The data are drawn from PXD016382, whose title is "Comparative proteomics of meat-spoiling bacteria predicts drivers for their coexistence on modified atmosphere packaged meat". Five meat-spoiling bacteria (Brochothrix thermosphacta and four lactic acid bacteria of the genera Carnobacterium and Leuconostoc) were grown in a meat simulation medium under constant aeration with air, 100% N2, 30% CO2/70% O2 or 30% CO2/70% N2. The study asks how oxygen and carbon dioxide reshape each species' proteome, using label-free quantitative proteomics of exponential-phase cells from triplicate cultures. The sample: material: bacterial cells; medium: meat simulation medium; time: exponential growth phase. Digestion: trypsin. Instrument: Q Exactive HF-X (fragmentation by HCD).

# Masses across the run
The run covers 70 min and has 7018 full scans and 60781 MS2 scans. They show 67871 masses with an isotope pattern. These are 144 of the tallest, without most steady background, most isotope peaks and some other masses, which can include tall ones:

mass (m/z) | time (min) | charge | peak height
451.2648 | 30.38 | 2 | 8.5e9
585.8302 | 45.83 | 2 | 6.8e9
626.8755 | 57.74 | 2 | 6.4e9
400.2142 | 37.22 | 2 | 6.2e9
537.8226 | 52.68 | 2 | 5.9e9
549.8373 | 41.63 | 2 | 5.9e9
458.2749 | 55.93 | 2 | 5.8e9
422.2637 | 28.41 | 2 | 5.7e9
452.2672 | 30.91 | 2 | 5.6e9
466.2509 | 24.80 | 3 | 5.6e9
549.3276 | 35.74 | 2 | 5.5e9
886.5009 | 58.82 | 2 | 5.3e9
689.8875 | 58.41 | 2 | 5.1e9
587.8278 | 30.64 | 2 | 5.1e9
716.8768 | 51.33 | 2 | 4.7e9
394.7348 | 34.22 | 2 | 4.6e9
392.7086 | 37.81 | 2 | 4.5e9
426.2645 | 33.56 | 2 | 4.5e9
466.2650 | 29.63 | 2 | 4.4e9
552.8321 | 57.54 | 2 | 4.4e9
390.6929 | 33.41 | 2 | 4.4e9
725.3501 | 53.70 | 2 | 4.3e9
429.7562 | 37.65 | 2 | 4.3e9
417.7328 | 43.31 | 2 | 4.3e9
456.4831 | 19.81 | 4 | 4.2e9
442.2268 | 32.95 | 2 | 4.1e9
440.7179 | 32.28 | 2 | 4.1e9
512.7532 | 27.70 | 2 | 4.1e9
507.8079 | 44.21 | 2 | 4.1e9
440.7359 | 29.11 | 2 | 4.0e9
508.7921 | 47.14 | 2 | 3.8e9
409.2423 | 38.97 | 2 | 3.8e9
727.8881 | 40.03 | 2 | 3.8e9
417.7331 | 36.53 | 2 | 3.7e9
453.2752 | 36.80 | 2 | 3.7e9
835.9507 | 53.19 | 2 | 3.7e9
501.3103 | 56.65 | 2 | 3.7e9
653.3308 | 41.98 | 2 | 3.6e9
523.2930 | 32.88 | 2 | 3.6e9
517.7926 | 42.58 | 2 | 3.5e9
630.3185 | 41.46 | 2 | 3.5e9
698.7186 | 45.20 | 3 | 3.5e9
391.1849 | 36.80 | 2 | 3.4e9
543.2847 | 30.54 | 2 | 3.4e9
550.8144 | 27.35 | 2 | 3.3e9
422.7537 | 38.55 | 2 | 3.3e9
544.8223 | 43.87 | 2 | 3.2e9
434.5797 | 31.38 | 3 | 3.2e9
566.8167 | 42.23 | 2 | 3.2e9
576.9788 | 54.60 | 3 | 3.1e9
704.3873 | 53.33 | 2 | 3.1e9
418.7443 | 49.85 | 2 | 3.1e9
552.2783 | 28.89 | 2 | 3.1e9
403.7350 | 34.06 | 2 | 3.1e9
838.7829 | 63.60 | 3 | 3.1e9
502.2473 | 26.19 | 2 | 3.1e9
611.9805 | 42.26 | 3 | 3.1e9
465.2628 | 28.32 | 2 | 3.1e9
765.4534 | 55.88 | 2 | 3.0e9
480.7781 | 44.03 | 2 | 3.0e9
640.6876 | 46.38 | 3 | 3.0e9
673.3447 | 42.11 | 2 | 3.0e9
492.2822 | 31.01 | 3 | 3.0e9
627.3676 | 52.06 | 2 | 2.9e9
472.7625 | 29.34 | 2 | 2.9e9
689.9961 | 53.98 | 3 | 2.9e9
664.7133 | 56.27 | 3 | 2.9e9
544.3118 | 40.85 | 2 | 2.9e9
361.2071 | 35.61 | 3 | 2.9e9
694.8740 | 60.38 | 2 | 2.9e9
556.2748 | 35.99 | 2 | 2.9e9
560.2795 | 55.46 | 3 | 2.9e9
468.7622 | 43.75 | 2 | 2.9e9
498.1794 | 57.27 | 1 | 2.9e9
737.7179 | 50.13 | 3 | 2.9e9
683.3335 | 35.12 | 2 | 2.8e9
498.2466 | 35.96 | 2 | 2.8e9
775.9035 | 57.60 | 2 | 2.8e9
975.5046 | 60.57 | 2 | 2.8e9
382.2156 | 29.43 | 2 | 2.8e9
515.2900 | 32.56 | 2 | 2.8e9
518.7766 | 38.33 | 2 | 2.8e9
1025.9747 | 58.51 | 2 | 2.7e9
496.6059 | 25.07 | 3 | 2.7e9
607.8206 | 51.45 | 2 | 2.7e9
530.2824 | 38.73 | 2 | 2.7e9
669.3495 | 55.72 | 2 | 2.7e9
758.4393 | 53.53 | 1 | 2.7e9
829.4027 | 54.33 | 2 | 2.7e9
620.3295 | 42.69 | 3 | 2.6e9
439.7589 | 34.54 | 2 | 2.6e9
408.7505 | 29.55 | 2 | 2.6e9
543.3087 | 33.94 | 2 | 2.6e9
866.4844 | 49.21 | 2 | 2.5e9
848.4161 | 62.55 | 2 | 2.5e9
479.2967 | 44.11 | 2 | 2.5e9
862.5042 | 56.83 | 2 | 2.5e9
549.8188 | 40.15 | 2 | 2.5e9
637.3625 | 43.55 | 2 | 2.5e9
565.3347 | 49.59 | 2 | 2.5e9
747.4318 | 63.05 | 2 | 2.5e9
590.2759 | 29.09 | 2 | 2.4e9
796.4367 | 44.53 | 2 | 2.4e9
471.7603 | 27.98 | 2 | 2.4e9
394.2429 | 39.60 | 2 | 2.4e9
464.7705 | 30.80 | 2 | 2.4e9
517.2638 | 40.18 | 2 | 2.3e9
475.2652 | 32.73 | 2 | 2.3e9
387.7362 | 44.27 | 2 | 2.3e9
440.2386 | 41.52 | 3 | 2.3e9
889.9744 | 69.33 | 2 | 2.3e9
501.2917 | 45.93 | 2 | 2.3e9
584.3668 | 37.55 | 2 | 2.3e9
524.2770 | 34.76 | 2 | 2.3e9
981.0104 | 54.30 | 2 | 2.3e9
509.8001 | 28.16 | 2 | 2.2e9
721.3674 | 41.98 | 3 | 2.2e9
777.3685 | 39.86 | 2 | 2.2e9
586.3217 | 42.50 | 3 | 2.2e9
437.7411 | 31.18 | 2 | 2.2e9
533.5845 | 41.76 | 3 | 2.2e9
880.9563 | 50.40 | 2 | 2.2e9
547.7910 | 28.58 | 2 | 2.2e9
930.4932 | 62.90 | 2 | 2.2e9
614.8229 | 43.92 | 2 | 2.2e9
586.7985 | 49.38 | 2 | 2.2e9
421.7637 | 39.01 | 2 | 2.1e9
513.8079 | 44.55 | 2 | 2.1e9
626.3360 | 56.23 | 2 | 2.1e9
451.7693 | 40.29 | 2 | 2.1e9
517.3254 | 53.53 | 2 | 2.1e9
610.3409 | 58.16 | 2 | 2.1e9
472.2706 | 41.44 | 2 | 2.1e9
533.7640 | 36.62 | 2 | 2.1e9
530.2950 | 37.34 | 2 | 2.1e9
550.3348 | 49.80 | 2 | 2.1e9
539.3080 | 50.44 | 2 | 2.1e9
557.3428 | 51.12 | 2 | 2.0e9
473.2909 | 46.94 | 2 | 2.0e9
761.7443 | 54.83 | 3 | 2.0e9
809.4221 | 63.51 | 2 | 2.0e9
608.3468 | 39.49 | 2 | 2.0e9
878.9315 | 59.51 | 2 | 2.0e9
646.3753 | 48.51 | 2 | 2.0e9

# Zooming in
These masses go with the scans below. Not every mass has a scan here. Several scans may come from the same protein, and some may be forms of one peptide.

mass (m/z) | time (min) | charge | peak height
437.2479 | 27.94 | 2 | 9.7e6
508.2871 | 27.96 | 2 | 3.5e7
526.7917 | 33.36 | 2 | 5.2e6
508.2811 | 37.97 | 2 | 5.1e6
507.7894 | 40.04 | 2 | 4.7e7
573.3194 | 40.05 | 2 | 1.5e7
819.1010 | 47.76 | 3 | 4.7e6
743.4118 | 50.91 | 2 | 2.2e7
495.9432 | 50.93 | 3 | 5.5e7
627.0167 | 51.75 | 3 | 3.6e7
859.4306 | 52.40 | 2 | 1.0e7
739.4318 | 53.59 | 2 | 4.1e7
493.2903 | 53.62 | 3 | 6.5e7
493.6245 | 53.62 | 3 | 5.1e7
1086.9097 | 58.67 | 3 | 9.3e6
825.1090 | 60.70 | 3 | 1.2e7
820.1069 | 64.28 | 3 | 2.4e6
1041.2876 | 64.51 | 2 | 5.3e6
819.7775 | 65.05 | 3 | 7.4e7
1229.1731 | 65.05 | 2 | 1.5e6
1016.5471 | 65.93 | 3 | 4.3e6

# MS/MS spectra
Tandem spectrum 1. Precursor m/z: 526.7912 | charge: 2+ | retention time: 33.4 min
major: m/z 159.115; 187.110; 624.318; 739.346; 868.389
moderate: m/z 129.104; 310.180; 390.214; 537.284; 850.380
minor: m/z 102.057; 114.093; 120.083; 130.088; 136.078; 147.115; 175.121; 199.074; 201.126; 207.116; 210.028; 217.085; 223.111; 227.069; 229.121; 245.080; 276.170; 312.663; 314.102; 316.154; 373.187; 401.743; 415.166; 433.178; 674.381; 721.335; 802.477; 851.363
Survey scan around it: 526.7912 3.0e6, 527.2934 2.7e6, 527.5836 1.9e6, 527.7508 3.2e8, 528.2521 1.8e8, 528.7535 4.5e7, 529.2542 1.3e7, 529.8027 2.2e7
Best candidate: SYKLEDVAK (very likely, 90%)
Marked peaks:
  147.115 y1
  674.381 y6
  802.477 y7
  401.743 y7^2
  130.088 y1-NH3
  201.126 y2-NH3
  223.111 a2
  136.078 immonium Y

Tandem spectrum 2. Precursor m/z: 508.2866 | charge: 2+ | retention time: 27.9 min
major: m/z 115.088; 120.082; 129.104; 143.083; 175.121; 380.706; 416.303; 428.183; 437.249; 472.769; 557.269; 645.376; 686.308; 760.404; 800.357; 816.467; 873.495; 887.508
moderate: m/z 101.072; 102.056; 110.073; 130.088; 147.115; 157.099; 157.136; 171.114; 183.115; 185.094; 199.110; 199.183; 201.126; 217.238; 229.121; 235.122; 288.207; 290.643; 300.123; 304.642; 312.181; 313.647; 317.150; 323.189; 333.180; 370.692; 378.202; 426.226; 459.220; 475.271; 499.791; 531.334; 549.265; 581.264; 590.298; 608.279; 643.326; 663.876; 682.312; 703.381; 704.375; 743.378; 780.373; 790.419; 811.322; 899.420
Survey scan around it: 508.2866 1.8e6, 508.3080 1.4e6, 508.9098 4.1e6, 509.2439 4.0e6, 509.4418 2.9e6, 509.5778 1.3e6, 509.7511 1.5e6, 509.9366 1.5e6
Best candidate: AALDNDKLR (near certain, 99%)
Marked peaks:
  175.121 y1
  288.207 y2
  416.303 y3
  531.334 y4
  645.376 y5
  323.189 y5^2
  760.404 y6
  380.706 y6^2
  873.495 y7
  437.249 y7^2
  472.769 y8^2
  143.083 b2
  743.378 y6-NH3
  115.088 a2
Likely interfering peptide: KAILNTAER/2 at m/z 508.31, with y5 590.298, y6 703.381, y7 816.467, y8 887.508

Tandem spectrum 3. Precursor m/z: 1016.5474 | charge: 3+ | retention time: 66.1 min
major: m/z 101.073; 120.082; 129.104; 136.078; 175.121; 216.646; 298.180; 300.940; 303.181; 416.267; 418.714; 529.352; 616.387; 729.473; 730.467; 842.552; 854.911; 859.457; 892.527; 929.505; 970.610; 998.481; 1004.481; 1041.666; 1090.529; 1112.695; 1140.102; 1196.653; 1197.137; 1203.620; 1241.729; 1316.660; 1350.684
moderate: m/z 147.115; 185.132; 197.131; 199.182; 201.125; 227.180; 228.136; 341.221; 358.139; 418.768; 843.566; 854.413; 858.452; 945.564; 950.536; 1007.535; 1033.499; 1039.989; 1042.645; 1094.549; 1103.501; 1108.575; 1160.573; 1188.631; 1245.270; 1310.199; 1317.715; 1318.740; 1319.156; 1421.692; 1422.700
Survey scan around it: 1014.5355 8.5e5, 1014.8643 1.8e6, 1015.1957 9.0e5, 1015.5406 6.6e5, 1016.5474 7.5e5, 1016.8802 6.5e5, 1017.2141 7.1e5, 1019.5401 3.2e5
Best candidate: LLDEHPNVDGIFAGNDVEAAQILSLIQR (near certain, 99%)
Marked peaks:
  175.121 y1
  303.181 y2
  416.267 y3
  529.352 y4
  616.387 y5
  729.473 y6
  842.552 y7
  970.610 y8
  1041.666 y9
  1112.695 y10
  1241.729 y11
  227.180 b2
  1033.499 b9
  1090.529 b10
  1203.620 b11
  1350.684 b12
  1421.692 b13
  854.413 b16^2
  1316.660 b25^2
  1094.549 b21-H2O^2
  199.182 a2
  201.125 int LS
  358.139 int AGND
  101.073 immonium Q
  120.082 immonium F
  854.911 b16^2+i
  1422.700 b13+i

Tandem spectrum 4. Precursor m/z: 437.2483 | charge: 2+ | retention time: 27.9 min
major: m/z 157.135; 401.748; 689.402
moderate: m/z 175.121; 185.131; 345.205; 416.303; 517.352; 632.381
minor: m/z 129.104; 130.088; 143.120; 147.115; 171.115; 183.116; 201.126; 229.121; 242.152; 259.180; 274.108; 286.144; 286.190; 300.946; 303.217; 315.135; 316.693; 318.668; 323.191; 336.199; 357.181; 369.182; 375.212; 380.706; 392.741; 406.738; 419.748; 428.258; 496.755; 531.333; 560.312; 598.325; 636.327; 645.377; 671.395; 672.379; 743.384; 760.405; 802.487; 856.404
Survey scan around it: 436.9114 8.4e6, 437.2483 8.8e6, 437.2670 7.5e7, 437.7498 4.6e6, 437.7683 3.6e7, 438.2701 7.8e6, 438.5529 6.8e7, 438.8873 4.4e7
Against scan 2, this peptide measures about 142.08 Da lighter. Shared peaks include that scan's y1, y3, y4, y5, y5^2, y6 and y6^2.
Best candidate: LDNDKLR (likely, 80%); alternatively something unlisted (long shot, 20%)
Marked peaks:
  175.121 y1
  416.303 y3
  531.333 y4
  645.377 y5
  323.191 y5^2
  760.405 y6
  380.706 y6^2
  229.121 b2
  743.384 y6-NH3
  201.126 a2

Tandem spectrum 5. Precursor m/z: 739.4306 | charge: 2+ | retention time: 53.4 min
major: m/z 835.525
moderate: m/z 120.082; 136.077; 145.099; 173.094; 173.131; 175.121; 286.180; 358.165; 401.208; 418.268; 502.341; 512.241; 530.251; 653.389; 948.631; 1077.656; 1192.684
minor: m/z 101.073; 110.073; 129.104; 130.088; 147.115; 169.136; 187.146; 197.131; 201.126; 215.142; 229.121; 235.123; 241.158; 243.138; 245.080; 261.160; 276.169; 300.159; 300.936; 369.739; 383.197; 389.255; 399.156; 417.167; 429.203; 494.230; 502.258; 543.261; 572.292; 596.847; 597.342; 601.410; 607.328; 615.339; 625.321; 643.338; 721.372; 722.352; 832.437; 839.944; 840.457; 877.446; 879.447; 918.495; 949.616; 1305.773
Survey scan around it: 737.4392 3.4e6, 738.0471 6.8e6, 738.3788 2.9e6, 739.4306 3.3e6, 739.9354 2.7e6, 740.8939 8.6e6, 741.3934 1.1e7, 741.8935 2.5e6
Best candidate: TALDEIPHVILTR (near certain, 99%)
Marked peaks:
  175.121 y1
  276.169 y2
  389.255 y3
  502.341 y4
  601.410 y5
  369.739 y6^2
  835.525 y7
  418.268 y7^2
  1077.656 y9
  1192.684 y10
  596.847 y10^2
  1305.773 y11
  653.389 y11^2
  173.094 b2
  286.180 b3
  401.208 b4
  530.251 b5
  643.338 b6
  877.446 b8
  383.197 b4-H2O
  512.241 b5-H2O
  625.321 b6-H2O
  145.099 a2
  502.258 a5
  615.339 a6
  187.146 int LT-CO
  197.131 int LT-H2O
  201.126 int LD-CO
  215.142 int LT
  229.121 int LD
  235.123 int PH
  243.138 int EI
  245.080 int DE
  300.159 int ALD
  358.165 int LDE
  429.203 int ALDE
  110.073 immonium H

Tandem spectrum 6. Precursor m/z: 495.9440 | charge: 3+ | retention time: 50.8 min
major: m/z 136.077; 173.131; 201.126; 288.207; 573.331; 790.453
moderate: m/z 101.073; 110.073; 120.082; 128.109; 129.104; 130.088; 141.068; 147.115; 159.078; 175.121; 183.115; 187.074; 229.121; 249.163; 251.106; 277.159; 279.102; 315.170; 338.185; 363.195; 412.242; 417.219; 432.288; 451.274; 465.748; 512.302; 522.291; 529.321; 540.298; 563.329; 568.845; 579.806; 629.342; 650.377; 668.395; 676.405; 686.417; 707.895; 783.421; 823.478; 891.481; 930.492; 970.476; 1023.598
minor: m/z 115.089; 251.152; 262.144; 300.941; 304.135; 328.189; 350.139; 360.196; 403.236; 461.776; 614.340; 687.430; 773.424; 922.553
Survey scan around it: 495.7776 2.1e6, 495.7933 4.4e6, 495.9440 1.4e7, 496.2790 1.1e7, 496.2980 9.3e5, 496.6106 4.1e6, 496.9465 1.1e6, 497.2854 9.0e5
Best candidate: ADYITVHIPLTDK (near certain, 99%)
Marked peaks:
  147.115 y1
  262.144 y2
  363.195 y3
  573.331 y5
  686.417 y6
  823.478 y7
  412.242 y7^2
  922.553 y8
  461.776 y8^2
  1023.598 y9
  512.302 y9^2
  568.845 y10^2
  650.377 y11^2
  707.895 y12^2
  187.074 b2
  350.139 b3
  129.104 y1-H2O
  130.088 y1-NH3
  403.236 y7-H2O^2
  159.078 a2
  338.185 int TVH
  451.274 int ITVH
  110.073 immonium H
  136.077 immonium Y

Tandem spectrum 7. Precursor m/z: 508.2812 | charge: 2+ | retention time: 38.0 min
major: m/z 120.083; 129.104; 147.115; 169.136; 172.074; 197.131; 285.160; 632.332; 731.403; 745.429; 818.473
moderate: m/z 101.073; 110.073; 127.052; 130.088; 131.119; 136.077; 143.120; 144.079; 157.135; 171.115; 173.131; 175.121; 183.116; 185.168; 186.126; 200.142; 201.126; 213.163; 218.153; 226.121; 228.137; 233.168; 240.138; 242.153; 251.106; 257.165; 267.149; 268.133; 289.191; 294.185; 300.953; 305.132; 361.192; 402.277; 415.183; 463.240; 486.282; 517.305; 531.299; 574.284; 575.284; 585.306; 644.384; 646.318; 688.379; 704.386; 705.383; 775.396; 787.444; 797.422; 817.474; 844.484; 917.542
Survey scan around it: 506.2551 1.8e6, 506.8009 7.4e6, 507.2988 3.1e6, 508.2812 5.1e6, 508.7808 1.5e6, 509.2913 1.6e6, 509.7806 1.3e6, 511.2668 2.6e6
Best candidate: NGIVN[Deamidated]DLAAK (near certain, 99%)
Marked peaks:
  147.115 y1
  218.153 y2
  289.191 y3
  402.277 y4
  517.305 y5
  632.332 y6
  731.403 y7
  844.484 y8
  172.074 b2
  285.160 b3
  129.104 y1-H2O
  130.088 y1-NH3
  200.142 y2-H2O
  201.126 y2-NH3
  267.149 b3-H2O
  268.133 b3-NH3
  144.079 a2
  257.165 a3

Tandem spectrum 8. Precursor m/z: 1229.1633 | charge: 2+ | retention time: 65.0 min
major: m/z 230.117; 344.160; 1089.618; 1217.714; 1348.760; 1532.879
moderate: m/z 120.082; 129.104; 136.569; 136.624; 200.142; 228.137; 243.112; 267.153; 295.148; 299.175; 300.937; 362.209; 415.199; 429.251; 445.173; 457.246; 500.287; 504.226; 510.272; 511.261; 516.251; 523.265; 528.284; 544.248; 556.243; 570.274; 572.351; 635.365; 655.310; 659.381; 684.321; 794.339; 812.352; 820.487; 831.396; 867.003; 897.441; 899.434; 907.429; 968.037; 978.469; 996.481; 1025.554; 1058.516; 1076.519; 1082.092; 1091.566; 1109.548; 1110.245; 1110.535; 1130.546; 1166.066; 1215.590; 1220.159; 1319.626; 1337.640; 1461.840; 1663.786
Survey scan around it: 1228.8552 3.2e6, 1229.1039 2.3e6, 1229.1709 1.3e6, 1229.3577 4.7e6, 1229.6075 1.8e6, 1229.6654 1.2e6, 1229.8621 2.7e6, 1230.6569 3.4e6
Best candidate: FFIDSDSIALMKPTAALLNFSR (near certain, 99%)
Marked peaks:
  820.487 y7
  1089.618 y10
  1217.714 y11
  1348.760 y12
  1461.840 y13
  1532.879 y14
  867.003 y16^2
  1025.554 y19^2
  1082.092 y20^2
  295.148 b2
  523.265 b4
  812.352 b7
  996.481 b9
  968.037 b18^2
  794.339 b7-H2O
  907.429 b8-H2O
  978.469 b9-H2O
  1091.566 b10-H2O
  267.153 a2
  1220.159 precursor-H2O^2
  200.142 int LN-CO
  228.137 int LN
  120.082 immonium F

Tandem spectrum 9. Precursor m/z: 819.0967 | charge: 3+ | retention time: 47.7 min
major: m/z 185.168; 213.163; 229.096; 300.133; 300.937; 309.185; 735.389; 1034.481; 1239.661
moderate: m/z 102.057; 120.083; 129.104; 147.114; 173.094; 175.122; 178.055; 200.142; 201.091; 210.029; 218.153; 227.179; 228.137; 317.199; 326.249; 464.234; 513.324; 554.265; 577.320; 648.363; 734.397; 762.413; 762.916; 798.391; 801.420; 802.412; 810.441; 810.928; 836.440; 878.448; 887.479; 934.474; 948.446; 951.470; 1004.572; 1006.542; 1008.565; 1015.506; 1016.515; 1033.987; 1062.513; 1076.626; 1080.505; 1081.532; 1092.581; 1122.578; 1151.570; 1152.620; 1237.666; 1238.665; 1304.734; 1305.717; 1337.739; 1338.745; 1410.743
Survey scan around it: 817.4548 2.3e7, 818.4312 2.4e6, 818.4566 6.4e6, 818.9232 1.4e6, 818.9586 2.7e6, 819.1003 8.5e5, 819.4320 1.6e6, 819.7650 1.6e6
Best candidate: VIITPHIGGSTVEAEDTSALM[Oxidation]AAR (near certain, 99%)
Marked peaks:
  175.122 y1
  317.199 y3
  464.234 y4
  577.320 y5
  648.363 y6
  735.389 y7
  836.440 y8
  951.470 y9
  1080.505 y10
  213.163 b2
  326.249 b3
  1076.626 b11
  1304.734 b13
  513.324 y5-CH4SO
  1016.515 y10-CH4SO
  801.420 b16-H2O^2
  185.168 a2
  228.137 int IGG
  102.057 immonium E

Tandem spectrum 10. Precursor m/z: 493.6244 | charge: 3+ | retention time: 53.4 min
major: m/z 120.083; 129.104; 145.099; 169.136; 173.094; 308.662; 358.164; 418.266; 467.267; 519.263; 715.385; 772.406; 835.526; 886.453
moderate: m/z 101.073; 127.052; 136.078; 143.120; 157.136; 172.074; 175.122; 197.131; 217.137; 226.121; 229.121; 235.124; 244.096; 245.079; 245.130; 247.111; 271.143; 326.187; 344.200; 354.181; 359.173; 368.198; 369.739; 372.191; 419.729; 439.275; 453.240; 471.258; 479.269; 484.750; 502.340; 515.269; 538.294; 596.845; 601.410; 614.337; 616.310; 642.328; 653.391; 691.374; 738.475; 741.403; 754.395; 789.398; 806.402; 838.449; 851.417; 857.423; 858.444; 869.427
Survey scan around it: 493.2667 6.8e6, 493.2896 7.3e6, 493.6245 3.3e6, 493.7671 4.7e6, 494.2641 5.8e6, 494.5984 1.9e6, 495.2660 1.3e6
Best candidate: TALDEIPHVILTR as its M+1 isotope (near certain, 99%)
Marked peaks:
  175.122 y1
  502.340 y4
  601.410 y5
  738.475 y6
  369.739 y6^2
  835.526 y7
  418.266 y7^2
  596.845 y10^2
  653.391 y11^2
  173.094 b2
  145.099 a2
  358.164 int LDE

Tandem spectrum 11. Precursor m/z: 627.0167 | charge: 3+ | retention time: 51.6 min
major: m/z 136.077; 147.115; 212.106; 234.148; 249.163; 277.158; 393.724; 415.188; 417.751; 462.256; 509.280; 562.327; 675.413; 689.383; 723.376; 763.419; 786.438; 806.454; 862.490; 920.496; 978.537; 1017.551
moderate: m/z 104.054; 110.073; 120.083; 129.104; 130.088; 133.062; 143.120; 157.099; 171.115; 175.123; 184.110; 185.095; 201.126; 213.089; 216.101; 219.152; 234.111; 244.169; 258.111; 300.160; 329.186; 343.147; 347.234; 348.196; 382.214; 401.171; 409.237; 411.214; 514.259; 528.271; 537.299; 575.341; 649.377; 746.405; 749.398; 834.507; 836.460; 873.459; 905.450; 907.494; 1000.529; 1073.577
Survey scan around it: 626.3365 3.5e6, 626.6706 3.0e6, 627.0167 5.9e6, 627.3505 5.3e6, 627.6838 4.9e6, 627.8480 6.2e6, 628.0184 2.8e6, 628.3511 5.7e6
Best candidate: VGIIHENVPNMISQISK (near certain, 99%)
Marked peaks:
  147.115 y1
  234.148 y2
  347.234 y3
  562.327 y5
  675.413 y6
  806.454 y7
  920.496 y8
  1017.551 y9
  509.280 y9^2
  157.099 b2
  649.377 b6
  763.419 b7
  382.214 b7^2
  862.490 b8
  537.299 b10^2
  130.088 y1-NH3
  1000.529 y9-NH3
  129.104 a2
  143.120 int GI-CO
  171.115 int GI
  184.110 int PN-CO
  201.126 int IS
  212.106 int PN
  216.101 int SQ
  329.186 int ISQ
  343.147 int PNM
  104.054 immonium M
  110.073 immonium H
Likely interfering peptide: LYAALGFESVGK/2 at m/z 627.85, with b2 277.158, b3 348.196, y7 723.376, y8 836.460, y9 907.494, y10 978.537

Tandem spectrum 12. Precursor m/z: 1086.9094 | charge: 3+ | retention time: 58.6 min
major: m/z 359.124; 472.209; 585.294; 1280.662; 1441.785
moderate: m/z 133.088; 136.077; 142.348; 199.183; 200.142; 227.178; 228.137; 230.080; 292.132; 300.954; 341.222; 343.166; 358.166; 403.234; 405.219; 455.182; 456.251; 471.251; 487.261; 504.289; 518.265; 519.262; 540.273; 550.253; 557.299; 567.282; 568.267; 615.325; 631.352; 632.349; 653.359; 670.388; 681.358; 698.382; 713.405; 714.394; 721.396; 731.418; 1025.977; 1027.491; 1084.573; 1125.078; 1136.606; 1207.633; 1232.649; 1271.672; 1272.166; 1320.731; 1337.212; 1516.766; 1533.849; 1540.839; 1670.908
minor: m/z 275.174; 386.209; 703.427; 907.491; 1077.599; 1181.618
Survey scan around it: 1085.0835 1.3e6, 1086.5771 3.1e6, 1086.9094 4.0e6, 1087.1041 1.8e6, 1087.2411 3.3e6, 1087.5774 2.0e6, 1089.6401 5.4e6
Best candidate: ILNDEIPTISVDNYHGGVLATQYLIDQGAK as its M+1 isotope (near certain, 99%)
Marked peaks:
  275.174 y3
  403.234 y4
  518.265 y5
  631.352 y6
  907.491 y8
  1136.606 y10
  1207.633 y11
  1320.731 y12
  1533.849 y15
  1670.908 y16
  1125.078 y21^2
  1181.618 y22^2
  1280.662 y24^2
  1337.212 y25^2
  227.178 b2
  341.222 b3
  456.251 b4
  585.294 b5
  698.382 b6
  200.142 y2-H2O
  386.209 y4-NH3
  1271.672 y24-H2O^2
  1272.166 y24-NH3^2
  567.282 b5-H2O
  568.267 b5-NH3
  681.358 b6-NH3
  199.183 a2
  557.299 a5
  670.388 a6
  228.137 int LN
  230.080 int ND
  292.132 int QY
  343.166 int LND
  358.166 int DEI
  359.124 int NDE
  405.219 int QYL
  472.209 int LNDE
  136.077 immonium Y

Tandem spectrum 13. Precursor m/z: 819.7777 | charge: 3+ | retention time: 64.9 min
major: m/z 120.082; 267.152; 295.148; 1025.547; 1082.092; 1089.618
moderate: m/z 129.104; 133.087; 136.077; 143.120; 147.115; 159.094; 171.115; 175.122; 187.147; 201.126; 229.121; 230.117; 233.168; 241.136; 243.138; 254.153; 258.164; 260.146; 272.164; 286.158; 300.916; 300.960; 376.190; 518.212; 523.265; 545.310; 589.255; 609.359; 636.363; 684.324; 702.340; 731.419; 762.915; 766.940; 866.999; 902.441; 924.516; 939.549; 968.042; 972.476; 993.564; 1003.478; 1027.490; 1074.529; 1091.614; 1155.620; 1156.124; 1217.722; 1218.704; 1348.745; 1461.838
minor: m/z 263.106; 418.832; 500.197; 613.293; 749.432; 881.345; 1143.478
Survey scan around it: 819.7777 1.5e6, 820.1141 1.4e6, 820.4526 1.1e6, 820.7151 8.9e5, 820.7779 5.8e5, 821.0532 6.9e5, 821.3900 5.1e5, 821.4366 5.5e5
The same neutral mass as scan 8, at another charge and at about the same time. Recurring here: that scan's b18^2, y10, y11, y12, y13, y16^2, y19^2 and y20^2.
Best candidate: FFIDSDSIALMKPTAALLNFSR (near certain, 99%)
Marked peaks:
  175.122 y1
  636.363 y5
  749.432 y6
  1089.618 y10
  545.310 y10^2
  1217.722 y11
  609.359 y11^2
  1348.745 y12
  1461.838 y13
  731.419 y13^2
  766.940 y14^2
  866.999 y16^2
  924.516 y17^2
  1025.547 y19^2
  1082.092 y20^2
  1155.620 y21^2
  295.148 b2
  523.265 b4
  968.042 b18^2
  267.152 a2
  201.126 int SI
  229.121 int ID
  254.153 int SIA-H2O
  260.146 int MK
  272.164 int SIA
  376.190 int FID
  120.082 immonium F
  1156.124 y21^2+i

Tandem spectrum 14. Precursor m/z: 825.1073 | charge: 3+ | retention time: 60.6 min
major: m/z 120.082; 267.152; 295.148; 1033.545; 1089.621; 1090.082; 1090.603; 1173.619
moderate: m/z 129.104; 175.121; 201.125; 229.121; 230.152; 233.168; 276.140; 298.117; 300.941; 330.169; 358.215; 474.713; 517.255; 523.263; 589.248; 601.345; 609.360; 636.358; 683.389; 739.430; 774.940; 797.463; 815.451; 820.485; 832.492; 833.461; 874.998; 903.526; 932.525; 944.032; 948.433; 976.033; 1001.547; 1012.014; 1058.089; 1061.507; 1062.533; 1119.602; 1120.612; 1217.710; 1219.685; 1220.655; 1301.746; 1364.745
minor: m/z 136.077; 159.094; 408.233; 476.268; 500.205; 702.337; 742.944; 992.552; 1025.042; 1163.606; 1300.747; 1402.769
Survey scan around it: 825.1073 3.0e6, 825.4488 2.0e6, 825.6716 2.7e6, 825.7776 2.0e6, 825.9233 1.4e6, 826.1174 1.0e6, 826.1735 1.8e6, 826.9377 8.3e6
Against scan 8, this peptide measures about 15.99 Da heavier. The peaks in common include scan 8's b2, b4, y7, y10 and y11. Shifted by that mass, divided by the ion's charge: that scan's b18^2 to 976.033, y12 to 1364.745, y16^2 to 874.998, y19^2 to 1033.545, y20^2 to 1090.082.
Best candidate: FFIDSDSIALM[Oxidation]KPTAALLNFSR (near certain, 99%)
Marked peaks:
  175.121 y1
  636.358 y5
  820.485 y7
  992.552 y9
  1089.621 y10
  1217.710 y11
  609.360 y11^2
  1364.745 y12
  739.430 y13^2
  774.940 y14^2
  874.998 y16^2
  932.525 y17^2
  1033.545 y19^2
  1090.082 y20^2
  1163.606 y21^2
  295.148 b2
  408.233 b3
  523.263 b4
  976.033 b18^2
  1300.747 y12-CH4SO
  742.944 y14-CH4SO^2
  1001.547 y19-CH4SO^2
  1025.042 y19-NH3^2
  1058.089 y20-CH4SO^2
  267.152 a2
  201.125 int SI
  229.121 int ID
  276.140 int M[Oxidation]K
  120.082 immonium F
  1301.746 y12-CH4SO+i

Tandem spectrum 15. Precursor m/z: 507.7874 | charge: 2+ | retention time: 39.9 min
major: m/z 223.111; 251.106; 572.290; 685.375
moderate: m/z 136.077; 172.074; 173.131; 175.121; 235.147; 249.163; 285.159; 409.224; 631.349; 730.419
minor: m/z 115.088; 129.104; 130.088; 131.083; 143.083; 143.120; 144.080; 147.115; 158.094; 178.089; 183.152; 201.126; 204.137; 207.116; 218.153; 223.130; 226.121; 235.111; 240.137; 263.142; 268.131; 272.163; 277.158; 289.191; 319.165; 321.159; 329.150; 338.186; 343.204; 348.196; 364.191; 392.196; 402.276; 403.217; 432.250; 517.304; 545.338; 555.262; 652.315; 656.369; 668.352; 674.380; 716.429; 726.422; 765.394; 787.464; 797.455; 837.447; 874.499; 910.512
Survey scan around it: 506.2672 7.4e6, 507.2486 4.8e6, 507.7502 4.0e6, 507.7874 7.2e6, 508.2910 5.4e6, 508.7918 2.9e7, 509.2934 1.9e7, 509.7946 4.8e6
Compared with scan 7, this peptide measures about 0.99 Da lighter. Shared peaks include scan 7's b2, b3, y1, y2, y3, y4 and y5. Moved by the same mass: that scan's y6 to 631.349, y7 to 730.419.
Best candidate: NGIVNDLAAK (very likely, 90%)
Marked peaks:
  147.115 y1
  218.153 y2
  289.191 y3
  402.276 y4
  517.304 y5
  631.349 y6
  730.419 y7
  172.074 b2
  285.159 b3
  129.104 y1-H2O
  130.088 y1-NH3
  201.126 y2-NH3
  272.163 y3-NH3
  268.131 b3-NH3
  144.080 a2

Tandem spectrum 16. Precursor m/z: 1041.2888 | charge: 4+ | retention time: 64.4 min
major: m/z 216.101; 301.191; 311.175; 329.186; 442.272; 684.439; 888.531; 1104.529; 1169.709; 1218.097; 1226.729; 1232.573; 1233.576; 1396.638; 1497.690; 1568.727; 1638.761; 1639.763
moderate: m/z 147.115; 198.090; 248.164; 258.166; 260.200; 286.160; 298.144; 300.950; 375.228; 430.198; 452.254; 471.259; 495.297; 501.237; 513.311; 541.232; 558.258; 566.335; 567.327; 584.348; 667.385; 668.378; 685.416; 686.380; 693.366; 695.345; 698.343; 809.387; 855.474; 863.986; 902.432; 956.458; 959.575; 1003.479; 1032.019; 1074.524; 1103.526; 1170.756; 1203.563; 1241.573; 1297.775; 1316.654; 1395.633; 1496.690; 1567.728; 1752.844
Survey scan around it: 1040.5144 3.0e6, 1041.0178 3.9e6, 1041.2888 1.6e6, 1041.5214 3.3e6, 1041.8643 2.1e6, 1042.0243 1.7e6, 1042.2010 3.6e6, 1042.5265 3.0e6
Best candidate: unassigned

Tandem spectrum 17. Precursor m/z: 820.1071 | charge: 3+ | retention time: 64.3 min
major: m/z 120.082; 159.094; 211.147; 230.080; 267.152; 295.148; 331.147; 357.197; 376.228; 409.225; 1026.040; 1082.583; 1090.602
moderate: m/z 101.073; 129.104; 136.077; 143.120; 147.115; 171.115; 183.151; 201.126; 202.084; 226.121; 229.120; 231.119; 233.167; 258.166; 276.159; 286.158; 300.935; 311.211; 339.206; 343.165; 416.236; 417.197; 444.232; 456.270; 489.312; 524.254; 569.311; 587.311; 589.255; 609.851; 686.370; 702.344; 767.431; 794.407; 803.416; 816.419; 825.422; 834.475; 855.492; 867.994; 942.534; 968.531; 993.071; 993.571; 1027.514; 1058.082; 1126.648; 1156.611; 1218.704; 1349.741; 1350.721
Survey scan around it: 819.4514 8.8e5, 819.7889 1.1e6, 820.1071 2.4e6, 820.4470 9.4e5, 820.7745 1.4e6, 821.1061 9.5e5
Compared with scan 8, this peptide measures about 0.99 Da heavier. Recurring here: that scan's b2. Shifted by that mass, divided by the ion's charge: scan 8's y10 to 1090.602, y11 to 1218.704, y12 to 1349.741, y19^2 to 1026.040, y20^2 to 1082.583.
Best candidate: FFIDSDSIALMKPTAALLN[Deamidated]FSR (very likely, 90%)
Marked peaks:
  409.225 y3
  524.254 y4
  1090.602 y10
  1218.704 y11
  609.851 y11^2
  1349.741 y12
  767.431 y14^2
  968.531 y18^2
  1026.040 y19^2
  1082.583 y20^2
  295.148 b2
  267.152 a2
  357.197 int MKP
  120.082 immonium F

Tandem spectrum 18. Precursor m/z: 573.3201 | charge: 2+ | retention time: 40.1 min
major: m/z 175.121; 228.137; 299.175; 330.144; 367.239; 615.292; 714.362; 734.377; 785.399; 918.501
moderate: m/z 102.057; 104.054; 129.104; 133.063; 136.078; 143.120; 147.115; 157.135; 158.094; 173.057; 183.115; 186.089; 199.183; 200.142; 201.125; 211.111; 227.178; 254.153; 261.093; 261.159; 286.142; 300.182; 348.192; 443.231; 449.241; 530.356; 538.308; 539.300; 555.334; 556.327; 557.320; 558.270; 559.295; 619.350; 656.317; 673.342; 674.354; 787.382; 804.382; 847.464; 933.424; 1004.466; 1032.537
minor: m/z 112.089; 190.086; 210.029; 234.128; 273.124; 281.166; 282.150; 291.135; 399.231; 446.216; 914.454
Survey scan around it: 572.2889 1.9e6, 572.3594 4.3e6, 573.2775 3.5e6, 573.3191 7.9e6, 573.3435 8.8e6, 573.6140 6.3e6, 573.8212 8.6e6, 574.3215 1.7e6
Best candidate: LNAIDGITSNK (near certain, 99%)
Marked peaks:
  147.115 y1
  261.159 y2
  348.192 y3
  449.241 y4
  619.350 y6
  734.377 y7
  847.464 y8
  918.501 y9
  1032.537 y10
  228.137 b2
  299.175 b3
  129.104 y1-H2O
  211.111 b2-NH3
  281.166 b3-H2O
  282.150 b3-NH3
  200.142 a2
  286.142 int IDG
  399.231 int IDGI

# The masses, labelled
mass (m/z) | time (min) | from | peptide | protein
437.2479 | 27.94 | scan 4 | LDNDKLR (uncertain) | D-3-phosphoglycerate dehydrogenase (A0AB35FYQ2), if the peptide is right
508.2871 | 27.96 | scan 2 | AALDNDKLR | D-3-phosphoglycerate dehydrogenase (A0AB35FYQ2)
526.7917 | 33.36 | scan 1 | SYKLEDVAK | LacI family DNA-binding transcriptional regulator (A0AB35FZ95)
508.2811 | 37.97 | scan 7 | NGIVN[Deamidated]DLAAK | D-3-phosphoglycerate dehydrogenase (A0AB35FYQ2)
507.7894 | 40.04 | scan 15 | NGIVNDLAAK | D-3-phosphoglycerate dehydrogenase (A0AB35FYQ2)
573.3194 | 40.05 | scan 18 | LNAIDGITSNK | Aspartate ammonia-lyase (A0ABS7V1G6)
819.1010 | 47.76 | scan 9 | VIITPHIGGSTVEAEDTSALM[Oxidation]AAR | D-3-phosphoglycerate dehydrogenase (A0AB35FYQ2)
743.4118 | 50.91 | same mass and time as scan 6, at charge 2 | ADYITVHIPLTDK | D-3-phosphoglycerate dehydrogenase (A0AB35FYQ2)
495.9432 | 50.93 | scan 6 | ADYITVHIPLTDK | D-3-phosphoglycerate dehydrogenase (A0AB35FYQ2)
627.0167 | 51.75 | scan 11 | VGIIHENVPNMISQISK | D-3-phosphoglycerate dehydrogenase (A0AB35FYQ2)
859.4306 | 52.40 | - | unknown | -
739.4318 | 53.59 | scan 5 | TALDEIPHVILTR | D-3-phosphoglycerate dehydrogenase (A0AB35FYQ2)
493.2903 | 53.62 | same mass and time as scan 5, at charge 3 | TALDEIPHVILTR | D-3-phosphoglycerate dehydrogenase (A0AB35FYQ2)
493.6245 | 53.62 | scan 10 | TALDEIPHVILTR as its M+1 isotope | D-3-phosphoglycerate dehydrogenase (A0AB35FYQ2)
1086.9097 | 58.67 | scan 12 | ILNDEIPTISVDNYHGGVLATQYLIDQGAK as its M+1 isotope | LacI family DNA-binding transcriptional regulator (A0AB35FZ95)
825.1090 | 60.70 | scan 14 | FFIDSDSIALM[Oxidation]KPTAALLNFSR | D-3-phosphoglycerate dehydrogenase (A0AB35FYQ2)
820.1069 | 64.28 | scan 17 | FFIDSDSIALMKPTAALLN[Deamidated]FSR | D-3-phosphoglycerate dehydrogenase (A0AB35FYQ2)
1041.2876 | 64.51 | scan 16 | unknown | -
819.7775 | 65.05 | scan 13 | FFIDSDSIALMKPTAALLNFSR | D-3-phosphoglycerate dehydrogenase (A0AB35FYQ2)
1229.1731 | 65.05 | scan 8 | FFIDSDSIALMKPTAALLNFSR | D-3-phosphoglycerate dehydrogenase (A0AB35FYQ2)
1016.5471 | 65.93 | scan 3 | LLDEHPNVDGIFAGNDVEAAQILSLIQR | LacI family DNA-binding transcriptional regulator (A0AB35FZ95)

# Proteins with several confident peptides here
- Scans 1, 3 and 12: 3 peptides of LacI family DNA-binding transcriptional regulator (KII88_04705, A0AB35FZ95). These scans cover residues 2-10, 146-175 and 229-256 of its 327 residues.
- Scans 2, 5, 6, 7, 8, 9, 10, 11, 13, 14, 15 and 17: 7 peptides of D-3-phosphoglycerate dehydrogenase (KII88_03670, A0AB35FYQ2). These scans cover residues 192-204, 207-247, 264-287, 317-333 and 373-385 of its 392 residues. Scan 4 may belong here too.